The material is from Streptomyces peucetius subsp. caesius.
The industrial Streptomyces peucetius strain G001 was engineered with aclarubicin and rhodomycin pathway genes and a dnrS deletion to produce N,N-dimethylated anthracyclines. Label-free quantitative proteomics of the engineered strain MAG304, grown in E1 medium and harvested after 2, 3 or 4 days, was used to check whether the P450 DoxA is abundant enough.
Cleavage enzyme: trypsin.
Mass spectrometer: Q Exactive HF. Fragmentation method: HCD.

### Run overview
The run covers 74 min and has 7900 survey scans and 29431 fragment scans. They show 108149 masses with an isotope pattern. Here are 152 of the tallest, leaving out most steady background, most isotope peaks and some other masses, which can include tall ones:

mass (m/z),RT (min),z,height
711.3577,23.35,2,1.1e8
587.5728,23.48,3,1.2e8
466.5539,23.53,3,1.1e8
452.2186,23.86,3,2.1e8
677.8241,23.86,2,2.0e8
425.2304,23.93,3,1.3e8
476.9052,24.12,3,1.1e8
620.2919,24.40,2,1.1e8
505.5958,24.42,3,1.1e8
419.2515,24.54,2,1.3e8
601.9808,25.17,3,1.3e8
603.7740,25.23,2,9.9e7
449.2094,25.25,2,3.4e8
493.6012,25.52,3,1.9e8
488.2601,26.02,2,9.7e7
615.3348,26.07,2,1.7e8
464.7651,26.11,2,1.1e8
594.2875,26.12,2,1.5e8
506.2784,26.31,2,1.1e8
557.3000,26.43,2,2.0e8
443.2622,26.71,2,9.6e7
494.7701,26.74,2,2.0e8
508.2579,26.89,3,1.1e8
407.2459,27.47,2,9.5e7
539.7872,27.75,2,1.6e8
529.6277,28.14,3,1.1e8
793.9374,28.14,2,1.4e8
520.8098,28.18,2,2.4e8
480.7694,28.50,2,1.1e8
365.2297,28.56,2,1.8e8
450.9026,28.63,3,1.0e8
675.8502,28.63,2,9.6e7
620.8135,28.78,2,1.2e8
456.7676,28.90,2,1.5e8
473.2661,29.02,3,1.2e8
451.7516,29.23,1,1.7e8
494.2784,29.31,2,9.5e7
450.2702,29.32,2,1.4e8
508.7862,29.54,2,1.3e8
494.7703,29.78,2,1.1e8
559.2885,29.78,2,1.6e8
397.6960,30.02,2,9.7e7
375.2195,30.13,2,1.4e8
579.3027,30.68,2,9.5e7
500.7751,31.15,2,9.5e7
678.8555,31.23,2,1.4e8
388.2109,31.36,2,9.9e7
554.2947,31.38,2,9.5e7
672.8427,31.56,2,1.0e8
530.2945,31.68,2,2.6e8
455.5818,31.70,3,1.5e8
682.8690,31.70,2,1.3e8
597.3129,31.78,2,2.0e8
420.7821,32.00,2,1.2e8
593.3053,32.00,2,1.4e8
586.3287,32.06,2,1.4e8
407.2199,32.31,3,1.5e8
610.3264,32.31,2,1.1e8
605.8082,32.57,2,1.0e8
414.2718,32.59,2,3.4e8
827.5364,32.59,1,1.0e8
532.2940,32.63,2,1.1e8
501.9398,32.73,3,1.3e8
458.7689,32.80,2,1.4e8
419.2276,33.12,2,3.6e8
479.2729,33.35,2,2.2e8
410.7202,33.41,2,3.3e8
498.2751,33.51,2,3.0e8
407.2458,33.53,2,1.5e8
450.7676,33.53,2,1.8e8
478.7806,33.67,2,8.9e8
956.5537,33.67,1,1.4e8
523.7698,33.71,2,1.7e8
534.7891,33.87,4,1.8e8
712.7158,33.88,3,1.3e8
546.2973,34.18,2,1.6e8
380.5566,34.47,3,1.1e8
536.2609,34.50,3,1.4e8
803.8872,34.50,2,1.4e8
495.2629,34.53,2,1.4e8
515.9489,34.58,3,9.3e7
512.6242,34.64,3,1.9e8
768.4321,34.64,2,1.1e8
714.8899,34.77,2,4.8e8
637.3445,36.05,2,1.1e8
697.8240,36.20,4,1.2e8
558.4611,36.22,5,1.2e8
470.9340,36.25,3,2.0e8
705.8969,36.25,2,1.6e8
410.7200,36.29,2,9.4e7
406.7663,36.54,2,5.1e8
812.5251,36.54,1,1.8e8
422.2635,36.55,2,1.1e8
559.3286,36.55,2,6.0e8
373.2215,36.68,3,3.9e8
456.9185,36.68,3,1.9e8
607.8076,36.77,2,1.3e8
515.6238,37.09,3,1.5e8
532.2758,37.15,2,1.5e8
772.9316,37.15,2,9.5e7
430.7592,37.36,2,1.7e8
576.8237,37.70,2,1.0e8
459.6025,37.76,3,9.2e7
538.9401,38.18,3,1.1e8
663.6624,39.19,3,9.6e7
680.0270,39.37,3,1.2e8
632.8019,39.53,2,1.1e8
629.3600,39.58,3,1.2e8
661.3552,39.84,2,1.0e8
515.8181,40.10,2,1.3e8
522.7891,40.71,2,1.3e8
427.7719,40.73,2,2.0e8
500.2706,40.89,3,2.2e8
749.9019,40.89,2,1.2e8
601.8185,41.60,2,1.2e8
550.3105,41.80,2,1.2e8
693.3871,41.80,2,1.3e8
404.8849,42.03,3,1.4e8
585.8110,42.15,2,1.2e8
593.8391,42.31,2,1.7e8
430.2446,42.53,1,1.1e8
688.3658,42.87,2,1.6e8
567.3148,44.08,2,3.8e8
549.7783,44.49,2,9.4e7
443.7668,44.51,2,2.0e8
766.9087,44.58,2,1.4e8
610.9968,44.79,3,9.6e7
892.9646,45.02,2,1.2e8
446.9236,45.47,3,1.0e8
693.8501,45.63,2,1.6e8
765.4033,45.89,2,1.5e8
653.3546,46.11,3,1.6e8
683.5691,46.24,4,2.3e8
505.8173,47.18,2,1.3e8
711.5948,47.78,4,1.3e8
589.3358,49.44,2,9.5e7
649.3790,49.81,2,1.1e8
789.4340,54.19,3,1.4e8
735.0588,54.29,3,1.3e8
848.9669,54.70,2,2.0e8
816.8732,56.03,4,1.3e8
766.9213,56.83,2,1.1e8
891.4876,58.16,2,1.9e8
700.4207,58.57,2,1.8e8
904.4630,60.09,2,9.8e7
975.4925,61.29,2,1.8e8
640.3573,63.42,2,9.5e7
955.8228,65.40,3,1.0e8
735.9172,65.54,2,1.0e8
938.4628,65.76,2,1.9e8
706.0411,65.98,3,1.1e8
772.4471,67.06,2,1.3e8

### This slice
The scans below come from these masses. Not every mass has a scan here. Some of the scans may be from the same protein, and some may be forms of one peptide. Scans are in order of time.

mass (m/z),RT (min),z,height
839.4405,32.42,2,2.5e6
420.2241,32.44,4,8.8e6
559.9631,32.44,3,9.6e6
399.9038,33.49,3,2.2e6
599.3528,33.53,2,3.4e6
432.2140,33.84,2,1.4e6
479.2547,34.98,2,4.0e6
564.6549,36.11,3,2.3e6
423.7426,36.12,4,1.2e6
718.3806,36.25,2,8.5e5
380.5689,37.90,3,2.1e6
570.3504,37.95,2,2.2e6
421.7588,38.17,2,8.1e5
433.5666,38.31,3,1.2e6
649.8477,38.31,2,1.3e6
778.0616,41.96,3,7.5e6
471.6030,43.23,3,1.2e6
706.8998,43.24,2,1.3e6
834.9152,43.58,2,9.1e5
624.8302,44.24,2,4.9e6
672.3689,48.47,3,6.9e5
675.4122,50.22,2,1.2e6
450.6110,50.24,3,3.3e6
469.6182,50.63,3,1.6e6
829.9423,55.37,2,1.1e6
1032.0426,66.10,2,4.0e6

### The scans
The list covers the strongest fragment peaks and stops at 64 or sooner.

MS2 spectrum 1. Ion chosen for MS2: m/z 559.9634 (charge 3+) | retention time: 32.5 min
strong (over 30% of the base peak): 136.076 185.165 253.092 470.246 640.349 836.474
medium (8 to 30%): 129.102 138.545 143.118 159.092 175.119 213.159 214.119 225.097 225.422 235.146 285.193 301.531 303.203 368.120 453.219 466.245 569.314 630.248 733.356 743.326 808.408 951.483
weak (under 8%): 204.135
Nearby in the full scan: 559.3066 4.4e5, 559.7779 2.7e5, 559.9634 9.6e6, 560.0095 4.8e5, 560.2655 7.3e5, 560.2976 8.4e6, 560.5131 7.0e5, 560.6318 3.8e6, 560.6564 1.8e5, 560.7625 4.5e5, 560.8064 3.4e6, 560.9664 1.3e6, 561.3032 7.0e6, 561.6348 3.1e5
Likeliest peptide: VLYVDHDPVAVAHSR (0.99)
From: SAM-dependent methyltransferase (OGH68_33730, A0ABY6IJR4)
Identified fragments: Imm-Y 136.076 | y1 175.119 | a2 185.165 | b2 213.159 | internal-HS 225.097 | internal-DH 253.092 | internal-DHD 368.120 | y4-NH3 453.219 | y4 470.246 | y5 569.314 | y6 640.349 | y13^2 733.356 | y8 836.474

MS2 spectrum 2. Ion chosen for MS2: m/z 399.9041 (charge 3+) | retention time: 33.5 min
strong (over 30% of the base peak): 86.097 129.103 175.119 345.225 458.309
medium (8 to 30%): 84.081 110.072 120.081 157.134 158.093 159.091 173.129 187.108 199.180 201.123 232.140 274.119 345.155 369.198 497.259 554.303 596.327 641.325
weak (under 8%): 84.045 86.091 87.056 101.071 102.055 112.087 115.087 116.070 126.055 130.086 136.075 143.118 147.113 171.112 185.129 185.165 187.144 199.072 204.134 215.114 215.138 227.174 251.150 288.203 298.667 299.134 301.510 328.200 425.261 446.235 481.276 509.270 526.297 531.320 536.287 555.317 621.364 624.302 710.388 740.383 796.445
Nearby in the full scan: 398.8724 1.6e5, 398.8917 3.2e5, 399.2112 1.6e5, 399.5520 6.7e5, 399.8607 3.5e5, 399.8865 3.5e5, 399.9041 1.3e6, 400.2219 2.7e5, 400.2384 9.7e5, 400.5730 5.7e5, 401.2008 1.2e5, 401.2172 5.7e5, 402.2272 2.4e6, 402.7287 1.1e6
Likeliest peptide: DVKPSNVLIGR (0.99)
From: non-specific serine/threonine protein kinase (OGH68_21790, A0ABY6I9Z1)
Identified fragments: Imm-K-NH3 84.081 | Imm-L/I 86.097 | Imm-N 87.056 | Imm-R-NH3 112.087 | internal-IG-CO 143.118 | y1-NH3 158.093 | internal-IG 171.112 | y1 175.119 | a2 187.108 | internal-LI-CO 199.180 | y2-NH3 215.114 | internal-LI 227.174 | y2 232.140 | internal-PSN 299.134 | y3-NH3 328.200 | y3 345.225 | y4 458.309 | b5-H2O 509.270 | b6-NH3 624.302 | b6 641.325

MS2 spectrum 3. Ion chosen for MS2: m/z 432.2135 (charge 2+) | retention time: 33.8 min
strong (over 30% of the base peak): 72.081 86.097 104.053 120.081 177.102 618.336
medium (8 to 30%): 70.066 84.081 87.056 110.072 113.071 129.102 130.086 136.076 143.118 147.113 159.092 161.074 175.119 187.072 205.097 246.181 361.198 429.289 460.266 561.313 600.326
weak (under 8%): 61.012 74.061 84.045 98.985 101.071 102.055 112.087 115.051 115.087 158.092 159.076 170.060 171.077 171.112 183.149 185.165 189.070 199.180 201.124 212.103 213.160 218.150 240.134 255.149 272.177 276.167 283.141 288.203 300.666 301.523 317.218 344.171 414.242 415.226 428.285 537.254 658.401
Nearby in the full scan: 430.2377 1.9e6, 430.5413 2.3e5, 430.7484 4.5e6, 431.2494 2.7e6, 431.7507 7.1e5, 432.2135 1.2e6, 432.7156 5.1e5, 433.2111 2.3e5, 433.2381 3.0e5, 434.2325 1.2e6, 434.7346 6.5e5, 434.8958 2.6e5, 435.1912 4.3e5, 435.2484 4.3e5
Likeliest peptide: GGMGTVWR (0.99)
From: non-specific serine/threonine protein kinase (OGH68_21790, A0ABY6I9Z1)
Identified fragments: Imm-V 72.081 | Imm-T 74.061 | a2 87.056 | Imm-M 104.053 | Imm-R-NH3 112.087 | b2 115.051 | y1-NH3 158.092 | internal-GT 159.076 | Imm-W 159.092 | internal-GM-CO 161.074 | y1 175.119 | internal-GM 189.070 | internal-TV 201.124 | y5-H2O^2 300.666 | y2-NH3 344.171 | y2 361.198 | y3 460.266 | y4 561.313 | y5-H2O 600.326 | y5 618.336

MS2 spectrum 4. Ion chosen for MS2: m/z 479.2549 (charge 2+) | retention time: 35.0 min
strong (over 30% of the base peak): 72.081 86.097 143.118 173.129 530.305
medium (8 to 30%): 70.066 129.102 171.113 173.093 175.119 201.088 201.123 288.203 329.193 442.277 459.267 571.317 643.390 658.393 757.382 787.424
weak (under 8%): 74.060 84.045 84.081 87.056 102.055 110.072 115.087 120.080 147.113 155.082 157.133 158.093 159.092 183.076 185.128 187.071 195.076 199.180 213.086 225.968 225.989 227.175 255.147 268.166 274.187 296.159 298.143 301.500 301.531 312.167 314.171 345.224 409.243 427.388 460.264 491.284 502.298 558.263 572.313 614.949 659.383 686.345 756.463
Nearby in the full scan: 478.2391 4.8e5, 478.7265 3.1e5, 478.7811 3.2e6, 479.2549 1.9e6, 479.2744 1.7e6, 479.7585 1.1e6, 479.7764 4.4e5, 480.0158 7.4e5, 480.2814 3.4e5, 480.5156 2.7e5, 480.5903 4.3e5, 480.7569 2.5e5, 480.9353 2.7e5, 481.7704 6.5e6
Likeliest peptide: SLADELGPR (0.99)
Identified fragments: Imm-P 70.066 | Imm-E-H2O 84.045 | Imm-L/I 86.097 | Imm-E 102.055 | internal-LG-CO 143.118 | internal-GP 155.082 | internal-LA-CO 157.133 | y1-NH3 158.093 | internal-LG 171.113 | a2 173.129 | y1 175.119 | internal-LA 185.128 | internal-AD 187.071 | b2 201.123 | y2-NH3 255.147 | internal-LGP 268.166 | y3-NH3 312.167 | y3 329.193 | y4 442.277 | y5 571.317 | y7 757.382
Probably co-isolated: EAILANAVR [z=2] - b2 201.088 | y2 274.187 | b3 314.171 | y3 345.224 | y4 459.267 | y5 530.305 | y6 643.390

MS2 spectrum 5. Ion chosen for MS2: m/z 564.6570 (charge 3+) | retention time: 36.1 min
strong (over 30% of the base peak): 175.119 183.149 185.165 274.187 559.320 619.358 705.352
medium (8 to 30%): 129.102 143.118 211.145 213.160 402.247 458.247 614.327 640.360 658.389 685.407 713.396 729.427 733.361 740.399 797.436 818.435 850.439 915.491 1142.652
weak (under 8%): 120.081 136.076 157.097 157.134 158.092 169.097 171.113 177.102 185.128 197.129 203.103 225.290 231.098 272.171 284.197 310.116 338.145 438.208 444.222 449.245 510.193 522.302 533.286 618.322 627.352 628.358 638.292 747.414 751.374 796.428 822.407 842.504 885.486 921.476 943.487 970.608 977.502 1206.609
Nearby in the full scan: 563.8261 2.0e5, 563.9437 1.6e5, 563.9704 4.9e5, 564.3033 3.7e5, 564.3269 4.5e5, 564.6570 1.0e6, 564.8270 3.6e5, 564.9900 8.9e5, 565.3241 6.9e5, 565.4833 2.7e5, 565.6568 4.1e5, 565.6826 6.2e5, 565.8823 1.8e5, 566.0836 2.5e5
Likeliest peptide: VIAEHGDKIAVGLDVR (0.99)
From: Phosphoribosyl isomerase A (priA, A0ABY6I3N4)
Identified fragments: internal-VG-CO 129.102 | internal-AV-CO 143.118 | internal-VG 157.097 | internal-IA-CO 157.134 | y1-NH3 158.092 | internal-AV 171.113 | y1 175.119 | internal-IA 185.128 | a2 185.165 | b2 213.160 | y2 274.187 | b3 284.197 | internal-HGD 310.116 | internal-AEH 338.145 | internal-HGDK 438.208 | y5 559.320 | y12^2 640.360 | y6 658.389 | y7 729.427 | y14^2 740.399 | y8 842.504 | b8 850.439 | y9 970.608 | y11 1142.652

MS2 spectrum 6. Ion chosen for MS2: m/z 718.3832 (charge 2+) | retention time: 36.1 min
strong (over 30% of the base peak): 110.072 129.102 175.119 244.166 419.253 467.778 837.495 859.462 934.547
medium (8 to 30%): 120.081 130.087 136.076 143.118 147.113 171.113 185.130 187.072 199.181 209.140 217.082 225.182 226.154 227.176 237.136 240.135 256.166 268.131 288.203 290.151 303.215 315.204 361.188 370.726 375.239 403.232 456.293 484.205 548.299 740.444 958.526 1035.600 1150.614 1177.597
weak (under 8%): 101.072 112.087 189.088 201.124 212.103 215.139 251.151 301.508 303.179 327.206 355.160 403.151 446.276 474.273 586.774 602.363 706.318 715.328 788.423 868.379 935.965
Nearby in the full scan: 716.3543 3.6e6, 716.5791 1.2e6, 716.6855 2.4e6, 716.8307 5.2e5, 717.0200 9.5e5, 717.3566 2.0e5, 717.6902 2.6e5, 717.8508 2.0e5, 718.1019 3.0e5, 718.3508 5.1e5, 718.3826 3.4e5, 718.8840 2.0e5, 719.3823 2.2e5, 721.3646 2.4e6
Likeliest peptide: EGVDTPPPGAQVLR (0.99)
Identified fragments: Imm-Q 101.072 | Imm-R-NH3 112.087 | y1 175.119 | b2 187.072 | b3-H2O 268.131 | y2 288.203 | y7^2 370.726 | y8^2 419.253 | y9^2 467.778 | b5-H2O 484.205 | y7 740.444 | y8 837.495 | y9 934.547 | y10 1035.600 | y11 1150.614

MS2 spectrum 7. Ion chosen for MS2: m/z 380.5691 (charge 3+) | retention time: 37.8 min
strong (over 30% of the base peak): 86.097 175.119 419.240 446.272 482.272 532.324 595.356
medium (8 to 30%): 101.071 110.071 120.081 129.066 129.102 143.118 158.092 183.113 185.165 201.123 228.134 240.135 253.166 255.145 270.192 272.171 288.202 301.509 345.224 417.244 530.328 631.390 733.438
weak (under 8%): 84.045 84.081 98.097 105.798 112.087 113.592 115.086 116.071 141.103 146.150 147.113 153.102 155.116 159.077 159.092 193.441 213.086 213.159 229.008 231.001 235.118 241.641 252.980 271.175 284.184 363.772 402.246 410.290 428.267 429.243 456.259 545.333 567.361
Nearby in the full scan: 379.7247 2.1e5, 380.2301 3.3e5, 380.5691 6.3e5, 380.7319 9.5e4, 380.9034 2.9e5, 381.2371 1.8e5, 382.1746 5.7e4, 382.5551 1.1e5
Likeliest peptide: IRPDLVTGLR (0.99)
Identified fragments: Imm-L/I 86.097 | Imm-R-NH3 112.087 | y1-NH3 158.092 | internal-TG 159.077 | y1 175.119 | internal-VT-H2O 183.113 | internal-LV-CO 185.165 | internal-VT 201.123 | internal-PD 213.086 | internal-LV 213.159 | b4^2 241.641 | b2-NH3 253.166 | b2 270.192 | y2-NH3 271.175 | y2 288.202 | y3 345.224 | y4-NH3 429.243 | y4 446.272 | b4 482.272 | a5 567.361 | b5 595.356
Probably co-isolated: GAVLFPR [z=2] - b2 129.066 | b3 228.134 | y2 272.171 | y3 419.240 | y4 532.324 | y5 631.390

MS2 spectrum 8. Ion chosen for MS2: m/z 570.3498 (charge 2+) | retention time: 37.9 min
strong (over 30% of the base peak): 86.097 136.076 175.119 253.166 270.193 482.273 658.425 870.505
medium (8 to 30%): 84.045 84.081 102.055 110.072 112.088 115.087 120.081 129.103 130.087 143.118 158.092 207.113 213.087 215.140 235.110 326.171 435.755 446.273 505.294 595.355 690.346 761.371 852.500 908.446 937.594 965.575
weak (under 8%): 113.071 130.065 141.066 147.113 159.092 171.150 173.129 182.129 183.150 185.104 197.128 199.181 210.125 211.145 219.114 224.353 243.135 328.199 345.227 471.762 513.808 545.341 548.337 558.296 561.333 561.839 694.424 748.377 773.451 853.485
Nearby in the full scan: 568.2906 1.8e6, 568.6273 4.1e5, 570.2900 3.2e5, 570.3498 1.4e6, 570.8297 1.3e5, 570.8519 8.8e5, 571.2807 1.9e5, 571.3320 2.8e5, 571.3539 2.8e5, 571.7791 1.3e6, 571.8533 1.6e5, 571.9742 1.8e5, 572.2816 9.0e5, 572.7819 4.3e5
Same neutral mass as scan 7, at another charge and at about the same time. Shared peaks include scan 7's b2, b4, b5, y1, y3 and y4.
Likeliest peptide: IRPDLVTGLR (0.99)
Identified fragments: Imm-L/I 86.097 | Imm-R-NH3 112.088 | y1-NH3 158.092 | y1 175.119 | internal-PD 213.087 | b2-NH3 253.166 | b2 270.193 | internal-PDL 326.171 | y3-NH3 328.199 | y3 345.227 | y8^2 435.755 | y4 446.273 | b4 482.273 | y9-NH3^2 505.294 | y9^2 513.808 | y5 545.341 | parent-NH3^2 561.839 | b5 595.355 | y6 658.425 | b6 694.424 | y7 773.451 | b8 852.500 | y8-NH3 853.485 | y8 870.505 | b9 965.575

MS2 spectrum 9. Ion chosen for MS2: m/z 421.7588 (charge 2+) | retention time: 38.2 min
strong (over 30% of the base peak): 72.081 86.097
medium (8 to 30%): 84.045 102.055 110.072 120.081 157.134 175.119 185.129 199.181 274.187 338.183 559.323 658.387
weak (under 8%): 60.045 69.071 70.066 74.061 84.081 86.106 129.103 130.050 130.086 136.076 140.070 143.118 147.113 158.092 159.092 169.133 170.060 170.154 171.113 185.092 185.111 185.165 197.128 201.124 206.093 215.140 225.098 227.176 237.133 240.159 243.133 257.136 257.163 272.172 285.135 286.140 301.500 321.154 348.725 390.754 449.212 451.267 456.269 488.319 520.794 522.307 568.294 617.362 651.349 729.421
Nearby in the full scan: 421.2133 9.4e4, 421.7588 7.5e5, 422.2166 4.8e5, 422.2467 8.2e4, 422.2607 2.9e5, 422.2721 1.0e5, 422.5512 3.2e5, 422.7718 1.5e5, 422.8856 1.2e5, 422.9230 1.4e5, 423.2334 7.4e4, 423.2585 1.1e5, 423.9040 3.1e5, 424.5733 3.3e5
Against scan 5, this peptide measures about 849.45 Da lighter. Recurring here: scan 5's y1, y2, y5, y6 and y7.
Likeliest peptide: IAVGLDVR (0.98)
From: Phosphoribosyl isomerase A (priA, A0ABY6I3N4)
Identified fragments: Imm-V 72.081 | Imm-L/I 86.097 | internal-AV-CO 143.118 | a2 157.134 | y1-NH3 158.092 | internal-AV 171.113 | y1 175.119 | b2 185.129 | y2-NH3 257.163 | y2 274.187 | internal-GLD 286.140 | y5 559.323 | y6 658.387 | y7 729.421

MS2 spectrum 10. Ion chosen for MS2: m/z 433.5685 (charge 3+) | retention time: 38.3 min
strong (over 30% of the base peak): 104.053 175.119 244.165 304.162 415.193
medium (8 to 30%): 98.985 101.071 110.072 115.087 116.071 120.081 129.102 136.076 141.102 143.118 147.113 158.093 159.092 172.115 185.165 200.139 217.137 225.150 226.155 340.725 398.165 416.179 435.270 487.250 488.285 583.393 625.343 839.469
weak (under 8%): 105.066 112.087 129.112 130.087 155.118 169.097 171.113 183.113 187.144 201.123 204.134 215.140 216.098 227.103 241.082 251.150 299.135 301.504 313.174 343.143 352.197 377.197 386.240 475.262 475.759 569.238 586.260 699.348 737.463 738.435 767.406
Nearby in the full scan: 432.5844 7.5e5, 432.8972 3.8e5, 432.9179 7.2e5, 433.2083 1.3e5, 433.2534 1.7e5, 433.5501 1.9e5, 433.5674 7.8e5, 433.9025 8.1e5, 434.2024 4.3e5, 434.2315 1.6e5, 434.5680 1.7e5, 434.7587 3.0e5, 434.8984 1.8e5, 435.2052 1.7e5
Likeliest peptide: MLSQTLHALER (0.99)
Identified fragments: Imm-Q 101.071 | Imm-M 104.053 | Imm-H 110.072 | Imm-R-NH3 112.087 | Imm-R 129.112 | y1-NH3 158.093 | y1 175.119 | a2 217.137 | y2 304.162 | y5^2 313.174 | internal-TLH 352.197 | internal-LHAL 435.270 | y8-H2O^2 475.262 | y8-NH3^2 475.759 | y4 488.285 | y5 625.343 | y6 738.435 | y7 839.469

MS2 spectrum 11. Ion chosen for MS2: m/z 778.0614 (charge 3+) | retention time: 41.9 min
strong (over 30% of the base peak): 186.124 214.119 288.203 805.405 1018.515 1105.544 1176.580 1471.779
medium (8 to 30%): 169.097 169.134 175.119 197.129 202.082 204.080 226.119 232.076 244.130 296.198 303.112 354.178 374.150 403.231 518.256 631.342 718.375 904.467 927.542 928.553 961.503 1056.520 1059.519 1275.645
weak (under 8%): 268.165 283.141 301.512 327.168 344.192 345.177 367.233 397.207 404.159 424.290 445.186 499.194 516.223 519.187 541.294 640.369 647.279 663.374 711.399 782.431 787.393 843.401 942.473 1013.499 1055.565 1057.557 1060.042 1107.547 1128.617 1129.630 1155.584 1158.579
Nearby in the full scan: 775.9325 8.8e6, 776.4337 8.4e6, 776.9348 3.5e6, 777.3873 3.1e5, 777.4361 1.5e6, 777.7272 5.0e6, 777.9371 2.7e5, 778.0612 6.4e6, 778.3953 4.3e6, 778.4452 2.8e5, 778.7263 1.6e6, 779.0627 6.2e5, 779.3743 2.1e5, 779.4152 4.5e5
Likeliest peptide: NVC(cam)AATDKPVVASGGVSSLDDLR at M+1 (0.99)
From: Phosphoribosyl isomerase A (priA, A0ABY6I3N4)
Identified fragments: internal-PV-CO 169.134 | y1 175.119 | a2 186.124 | internal-PV 197.129 | internal-SGG 202.082 | internal-C(cam)A-CO 204.080 | b2 214.119 | internal-C(cam)A 232.076 | internal-DK 244.130 | y2 288.203 | internal-PVV 296.198 | internal-C(cam)AA 303.112 | internal-TDK-H2O 327.168 | internal-TDK 345.177 | internal-PVVA 367.233 | b3 374.150 | y3 403.231 | internal-C(cam)AAT 404.159 | internal-KPVV 424.290 | b4 445.186 | b5-NH3 499.194 | b5 516.223 | y4 518.256 | y5 631.342 | y6 718.375 | y7-H2O 787.393 | y7 805.405 | y8 904.467 | y9 961.503 | y10 1018.515 | b10 1056.520 | y21^2 1059.519 | y11 1105.544 | b11 1155.584 | y12-H2O 1158.579 | y12 1176.580 | y13 1275.645 | y15 1471.779

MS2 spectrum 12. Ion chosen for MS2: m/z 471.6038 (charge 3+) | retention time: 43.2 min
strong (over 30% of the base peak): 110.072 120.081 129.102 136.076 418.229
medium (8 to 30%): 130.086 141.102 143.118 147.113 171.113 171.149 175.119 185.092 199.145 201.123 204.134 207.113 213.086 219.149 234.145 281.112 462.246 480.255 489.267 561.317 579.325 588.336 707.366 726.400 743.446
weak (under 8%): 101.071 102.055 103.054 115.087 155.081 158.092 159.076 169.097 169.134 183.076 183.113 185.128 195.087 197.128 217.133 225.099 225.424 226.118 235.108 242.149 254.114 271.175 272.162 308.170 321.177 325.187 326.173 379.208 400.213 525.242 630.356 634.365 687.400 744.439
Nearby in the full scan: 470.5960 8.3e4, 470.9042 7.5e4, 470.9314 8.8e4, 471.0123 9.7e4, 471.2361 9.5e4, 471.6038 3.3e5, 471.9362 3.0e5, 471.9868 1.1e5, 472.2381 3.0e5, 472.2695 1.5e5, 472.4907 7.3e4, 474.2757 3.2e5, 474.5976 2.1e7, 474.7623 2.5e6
Likeliest peptide: HGLATVFVVAPSSK (0.99)
From: Tryptophan synthase alpha chain (trpA, A0ABY6I5R6)
Identified fragments: Imm-H 110.072 | Imm-F 120.081 | y1-H2O 129.102 | y1-NH3 130.086 | internal-AP-CO 141.102 | internal-GL-CO 143.118 | y1 147.113 | internal-AP 169.097 | internal-GL 171.113 | internal-VV-CO 171.149 | internal-TV-H2O 183.113 | internal-PS 185.092 | internal-LA 185.128 | b2 195.087 | internal-VV 199.145 | internal-TV 201.123 | y2 234.145 | internal-GLA 242.149 | internal-ATV 272.162 | b3 308.170 | y3 321.177 | b4 379.208 | y4-H2O 400.213 | y4 418.229 | b5-H2O 462.246 | b5 480.255 | y5 489.267 | b6-H2O 561.317 | b6 579.325 | y6 588.336 | y7 687.400 | b7 726.400

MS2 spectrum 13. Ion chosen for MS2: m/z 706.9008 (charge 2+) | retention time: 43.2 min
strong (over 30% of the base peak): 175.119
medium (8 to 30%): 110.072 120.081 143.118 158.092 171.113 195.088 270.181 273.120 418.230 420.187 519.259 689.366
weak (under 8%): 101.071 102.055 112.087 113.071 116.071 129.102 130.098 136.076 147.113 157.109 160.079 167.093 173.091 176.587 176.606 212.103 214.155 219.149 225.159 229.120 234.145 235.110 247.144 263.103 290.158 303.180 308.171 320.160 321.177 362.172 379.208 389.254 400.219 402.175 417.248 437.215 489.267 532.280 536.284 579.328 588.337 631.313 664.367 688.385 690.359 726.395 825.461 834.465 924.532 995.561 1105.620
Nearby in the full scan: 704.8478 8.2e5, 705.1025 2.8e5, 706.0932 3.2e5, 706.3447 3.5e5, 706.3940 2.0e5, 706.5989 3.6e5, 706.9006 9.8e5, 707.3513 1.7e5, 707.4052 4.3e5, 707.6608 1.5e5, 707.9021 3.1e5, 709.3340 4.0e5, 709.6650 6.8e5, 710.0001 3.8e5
The same neutral mass as scan 12, at another charge and at about the same time. The peaks in common include that scan's b6, b7, y1, y2, y3, y4, y5 and y6.
Likeliest peptide: HGLATVFVVAPSSK (0.99)
From: Tryptophan synthase alpha chain (trpA, A0ABY6I5R6)
Identified fragments: Imm-H 110.072 | Imm-F 120.081 | y1-H2O 129.102 | y1 147.113 | a2 167.093 | b2 195.088 | y2 234.145 | internal-VVA 270.181 | b3-H2O 290.158 | b3 308.171 | y3 321.177 | b4 379.208 | y4-H2O 400.219 | internal-FVVA 417.248 | y4 418.230 | y5 489.267 | b6 579.328 | y6 588.337 | b7 726.395 | b8 825.461 | y8 834.465 | b9 924.532 | b10 995.561 | y11 1105.620

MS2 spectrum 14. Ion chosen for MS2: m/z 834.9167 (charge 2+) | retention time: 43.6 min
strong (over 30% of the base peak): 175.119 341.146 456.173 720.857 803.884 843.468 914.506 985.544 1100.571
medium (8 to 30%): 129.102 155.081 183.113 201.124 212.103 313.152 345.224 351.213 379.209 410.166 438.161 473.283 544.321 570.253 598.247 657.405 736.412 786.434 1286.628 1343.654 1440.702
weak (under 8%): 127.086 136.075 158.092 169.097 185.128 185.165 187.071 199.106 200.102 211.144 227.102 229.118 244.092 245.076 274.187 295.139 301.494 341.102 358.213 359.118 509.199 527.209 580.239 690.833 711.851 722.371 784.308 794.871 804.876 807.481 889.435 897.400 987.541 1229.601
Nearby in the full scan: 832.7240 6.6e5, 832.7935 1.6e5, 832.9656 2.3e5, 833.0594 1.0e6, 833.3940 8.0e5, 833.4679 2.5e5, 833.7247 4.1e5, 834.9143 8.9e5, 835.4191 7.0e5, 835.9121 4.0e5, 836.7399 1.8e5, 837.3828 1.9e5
Likeliest peptide: EVPGGEDAAGELAQAVR (0.99)
From: LemA family protein (OGH68_06265, A0ABY6IKI2)
Identified fragments: internal-PG-CO 127.086 | internal-PG 155.081 | y1-NH3 158.092 | y1 175.119 | internal-LA 185.128 | internal-GE 187.071 | internal-AQ 200.102 | a2 201.124 | internal-PGG 212.103 | b2 229.118 | internal-GGE 244.092 | internal-ED 245.076 | y2 274.187 | internal-PGGE 341.146 | y3 345.224 | internal-GGED 359.118 | internal-PGGED 456.173 | y4 473.283 | internal-PGGEDA 527.209 | y5 544.321 | y6 657.405 | y15-H2O^2 711.851 | y15^2 720.857 | y8 843.468 | y9 914.506 | y10 985.544 | y11 1100.571 | y12 1229.601 | y13 1286.628 | y14 1343.654 | y15 1440.702

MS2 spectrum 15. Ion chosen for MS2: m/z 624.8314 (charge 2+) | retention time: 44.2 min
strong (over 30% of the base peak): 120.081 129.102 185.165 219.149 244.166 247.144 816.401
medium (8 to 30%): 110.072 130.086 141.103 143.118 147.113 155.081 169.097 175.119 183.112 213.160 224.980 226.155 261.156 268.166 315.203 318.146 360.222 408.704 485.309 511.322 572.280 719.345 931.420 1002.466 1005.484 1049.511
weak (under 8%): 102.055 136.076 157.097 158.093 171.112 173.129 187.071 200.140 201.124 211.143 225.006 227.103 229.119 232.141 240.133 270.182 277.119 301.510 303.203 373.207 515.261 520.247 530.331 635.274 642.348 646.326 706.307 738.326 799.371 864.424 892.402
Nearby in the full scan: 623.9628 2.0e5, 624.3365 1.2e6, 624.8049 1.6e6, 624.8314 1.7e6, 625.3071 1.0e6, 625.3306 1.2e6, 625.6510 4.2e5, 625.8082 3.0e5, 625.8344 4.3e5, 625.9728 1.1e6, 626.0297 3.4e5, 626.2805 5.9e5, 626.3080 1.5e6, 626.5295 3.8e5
Likeliest peptide: KAMEFMPGLPK (0.99)
From: SAM-dependent methyltransferase (OGH68_33730, A0ABY6IJR4)
Identified fragments: Imm-E 102.055 | Imm-F 120.081 | y1-H2O 129.102 | y1-NH3 130.086 | y1 147.113 | b2-NH3 183.112 | b2 200.140 | y2-H2O 226.155 | y2 244.166 | internal-PGL 268.166 | y5 511.322 | b6 738.326 | b8 892.402 | b9 1005.484 | y9 1049.511
Probably co-isolated: FVADPFGGPGER [z=2] - y1 175.119 | b2 247.144 | y6 572.280 | y7 719.345 | y8 816.401 | y9 931.420 | y10 1002.466

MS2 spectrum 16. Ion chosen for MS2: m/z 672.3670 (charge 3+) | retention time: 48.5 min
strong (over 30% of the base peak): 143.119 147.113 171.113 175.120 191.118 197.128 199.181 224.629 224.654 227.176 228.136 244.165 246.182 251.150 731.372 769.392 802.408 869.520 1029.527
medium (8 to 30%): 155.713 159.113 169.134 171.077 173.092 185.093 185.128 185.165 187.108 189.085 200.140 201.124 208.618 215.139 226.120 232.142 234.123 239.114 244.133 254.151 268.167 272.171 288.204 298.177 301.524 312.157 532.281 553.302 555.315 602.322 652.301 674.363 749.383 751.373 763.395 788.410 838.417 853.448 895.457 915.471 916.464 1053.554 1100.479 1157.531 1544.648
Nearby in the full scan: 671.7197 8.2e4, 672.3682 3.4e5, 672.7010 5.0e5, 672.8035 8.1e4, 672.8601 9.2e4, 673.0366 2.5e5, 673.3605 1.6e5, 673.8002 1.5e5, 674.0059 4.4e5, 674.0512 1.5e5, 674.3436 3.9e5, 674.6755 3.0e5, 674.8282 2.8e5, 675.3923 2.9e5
Likeliest peptide: not identified

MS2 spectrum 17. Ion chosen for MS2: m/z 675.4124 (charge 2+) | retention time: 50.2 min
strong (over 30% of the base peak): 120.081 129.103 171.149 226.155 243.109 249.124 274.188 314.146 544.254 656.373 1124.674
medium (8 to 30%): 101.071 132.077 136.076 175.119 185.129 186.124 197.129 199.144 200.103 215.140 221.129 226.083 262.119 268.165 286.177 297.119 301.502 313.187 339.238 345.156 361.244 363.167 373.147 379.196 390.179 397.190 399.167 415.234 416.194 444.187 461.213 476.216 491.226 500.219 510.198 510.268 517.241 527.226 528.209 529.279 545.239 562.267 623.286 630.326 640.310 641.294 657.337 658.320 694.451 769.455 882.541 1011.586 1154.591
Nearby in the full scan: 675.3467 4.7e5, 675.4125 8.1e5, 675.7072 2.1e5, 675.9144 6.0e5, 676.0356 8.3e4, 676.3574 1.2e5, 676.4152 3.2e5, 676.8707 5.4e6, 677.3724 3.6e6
Likeliest peptide: PKLELLPAVDVR (0.99)
From: Phosphoribosyl isomerase A (priA, A0ABY6I3N4)
Identified fragments: y1 175.119 | b2 226.155 | internal-PAV 268.165 | y2 274.188 | b3 339.238 | y6 656.373 | b6 694.451 | y7 769.455 | y8 882.541 | y9 1011.586 | y10 1124.674

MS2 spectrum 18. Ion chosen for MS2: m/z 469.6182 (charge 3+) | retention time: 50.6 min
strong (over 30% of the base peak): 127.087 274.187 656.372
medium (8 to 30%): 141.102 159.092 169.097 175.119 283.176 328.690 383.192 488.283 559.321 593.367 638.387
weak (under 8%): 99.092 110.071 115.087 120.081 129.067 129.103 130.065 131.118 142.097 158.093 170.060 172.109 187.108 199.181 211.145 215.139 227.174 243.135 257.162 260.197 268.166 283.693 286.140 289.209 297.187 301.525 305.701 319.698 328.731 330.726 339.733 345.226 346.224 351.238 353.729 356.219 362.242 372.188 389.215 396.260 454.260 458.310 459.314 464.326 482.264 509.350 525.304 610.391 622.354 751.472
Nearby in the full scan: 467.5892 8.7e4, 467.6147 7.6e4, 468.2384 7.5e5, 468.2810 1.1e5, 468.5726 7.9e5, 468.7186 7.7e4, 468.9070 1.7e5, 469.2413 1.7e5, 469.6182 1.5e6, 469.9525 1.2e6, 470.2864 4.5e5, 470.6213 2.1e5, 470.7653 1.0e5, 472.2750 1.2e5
Compared with scan 17, the neutral mass is about 57.02 Da heavier. Recurring here: scan 17's y1, y2 and y6. Moved by the same mass: that scan's b2 to 283.176, b3 to 396.260, b6 to 751.472.
Likeliest peptide: (cam)-PKLELLPAVDVR (0.50); else PK(cam)LELLPAVDVR (0.25)
The fragments leave the site open.
From: Phosphoribosyl isomerase A (priA, A0ABY6I3N4), if the peptide is right
Identified fragments (first sequence): a1 127.087 | internal-PA-CO 141.102 | y1-NH3 158.093 | internal-PA 169.097 | y1 175.119 | internal-LL-CO 199.181 | internal-LP 211.145 | internal-LE-CO 215.139 | internal-LL 227.174 | internal-LE 243.135 | y2-NH3 257.162 | internal-PAV 268.166 | y2 274.187 | b2 283.176 | internal-AVD 286.140 | b5^2 319.698 | y6^2 328.690 | internal-LEL 356.219 | y3-NH3 372.188 | internal-PAVD 383.192 | y3 389.215 | b3 396.260 | internal-PAVDV 482.264 | y4 488.283 | b4 525.304 | y5 559.321 | a5 610.391 | b5 638.387 | y6 656.372 | b6 751.472

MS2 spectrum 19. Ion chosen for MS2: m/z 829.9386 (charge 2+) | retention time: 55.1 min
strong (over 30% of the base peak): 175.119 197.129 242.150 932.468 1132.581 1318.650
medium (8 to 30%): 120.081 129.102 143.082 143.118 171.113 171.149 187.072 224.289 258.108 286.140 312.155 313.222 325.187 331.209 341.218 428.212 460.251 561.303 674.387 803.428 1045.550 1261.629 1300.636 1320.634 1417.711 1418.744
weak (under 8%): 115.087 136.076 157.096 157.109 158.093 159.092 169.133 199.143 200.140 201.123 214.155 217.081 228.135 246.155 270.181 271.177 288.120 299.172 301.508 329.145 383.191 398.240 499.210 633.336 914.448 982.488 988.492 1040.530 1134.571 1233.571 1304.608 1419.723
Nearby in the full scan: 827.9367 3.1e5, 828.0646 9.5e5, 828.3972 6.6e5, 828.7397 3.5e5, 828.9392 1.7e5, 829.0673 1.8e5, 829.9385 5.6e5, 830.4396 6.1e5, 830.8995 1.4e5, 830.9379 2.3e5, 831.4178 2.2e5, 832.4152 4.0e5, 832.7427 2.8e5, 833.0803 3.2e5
Likeliest peptide: AAVVGESLEELTEGVR (0.99)
Identified fragments: a2 115.087 | internal-VG-CO 129.102 | b2 143.082 | internal-AV-CO 143.118 | internal-VG 157.096 | y1-H2O 157.109 | y1-NH3 158.093 | internal-AV 171.113 | internal-VV-CO 171.149 | y1 175.119 | internal-VV 199.143 | internal-SL 201.123 | a3 214.155 | internal-ES 217.081 | b3 242.150 | internal-AVV 270.181 | internal-TEG 288.120 | a4 313.222 | y3 331.209 | b4 341.218 | b5 398.240 | y4 460.251 | y5 561.303 | y6 674.387 | y7 803.428 | y8-H2O 914.448 | y8 932.468 | y9 1045.550 | y10 1132.581 | y11 1261.629 | y12-H2O 1300.636 | y12 1318.650 | y13 1417.711
Probably co-isolated: DAVAAGADEIDMVIDR [z=2] - b2 187.072 | b3 286.140 | b5 428.212 | y5 633.336 | y11 1233.571 | y12 1304.608

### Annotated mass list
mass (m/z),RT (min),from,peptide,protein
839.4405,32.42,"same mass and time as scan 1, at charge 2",VLYVDHDPVAVAHSR,SAM-dependent methyltransferase (A0ABY6IJR4)
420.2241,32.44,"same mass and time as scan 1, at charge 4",VLYVDHDPVAVAHSR,SAM-dependent methyltransferase (A0ABY6IJR4)
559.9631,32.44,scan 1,VLYVDHDPVAVAHSR,SAM-dependent methyltransferase (A0ABY6IJR4)
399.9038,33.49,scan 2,DVKPSNVLIGR,non-specific serine/threonine protein kinase (A0ABY6I9Z1)
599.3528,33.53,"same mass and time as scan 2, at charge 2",DVKPSNVLIGR,non-specific serine/threonine protein kinase (A0ABY6I9Z1)
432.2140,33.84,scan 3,GGMGTVWR,non-specific serine/threonine protein kinase (A0ABY6I9Z1)
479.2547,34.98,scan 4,SLADELGPR,-
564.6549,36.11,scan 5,VIAEHGDKIAVGLDVR,priA
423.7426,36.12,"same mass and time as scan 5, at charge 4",VIAEHGDKIAVGLDVR,priA
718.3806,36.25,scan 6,EGVDTPPPGAQVLR,-
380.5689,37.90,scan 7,IRPDLVTGLR,-
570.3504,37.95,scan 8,IRPDLVTGLR,-
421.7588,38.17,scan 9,IAVGLDVR,priA
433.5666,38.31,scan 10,MLSQTLHALER,-
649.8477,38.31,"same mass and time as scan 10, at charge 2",MLSQTLHALER,-
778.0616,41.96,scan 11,NVC(cam)AATDKPVVASGGVSSLDDLR at M+1,priA
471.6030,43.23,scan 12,HGLATVFVVAPSSK,trpA
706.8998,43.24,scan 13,HGLATVFVVAPSSK,trpA
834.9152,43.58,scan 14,EVPGGEDAAGELAQAVR,LemA family protein (A0ABY6IKI2)
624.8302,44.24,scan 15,KAMEFMPGLPK,SAM-dependent methyltransferase (A0ABY6IJR4)
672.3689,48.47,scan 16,unknown,-
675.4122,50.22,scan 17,PKLELLPAVDVR,priA
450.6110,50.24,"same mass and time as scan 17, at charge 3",PKLELLPAVDVR,priA
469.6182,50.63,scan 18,(cam)-PKLELLPAVDVR (uncertain),"priA, if the peptide is right"
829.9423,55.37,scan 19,AAVVGESLEELTEGVR,-
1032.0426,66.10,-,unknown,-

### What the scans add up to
- Scans 1 and 15: 2 peptides of SAM-dependent methyltransferase (OGH68_33730, A0ABY6IJR4). These scans cover residues 41-51 and 101-115 of its 269 residues.
- Scans 2 and 3: 2 peptides of non-specific serine/threonine protein kinase (OGH68_21790, A0ABY6I9Z1). These scans cover residues 227-234 and 345-355 of its 819 residues.
- Scans 5, 9, 11 and 17: 4 peptides of Phosphoribosyl isomerase A (priA, A0ABY6I3N4). These scans cover residues 2-13, 117-132 and 184-206 of its 241 residues. Scan 18 may belong here too.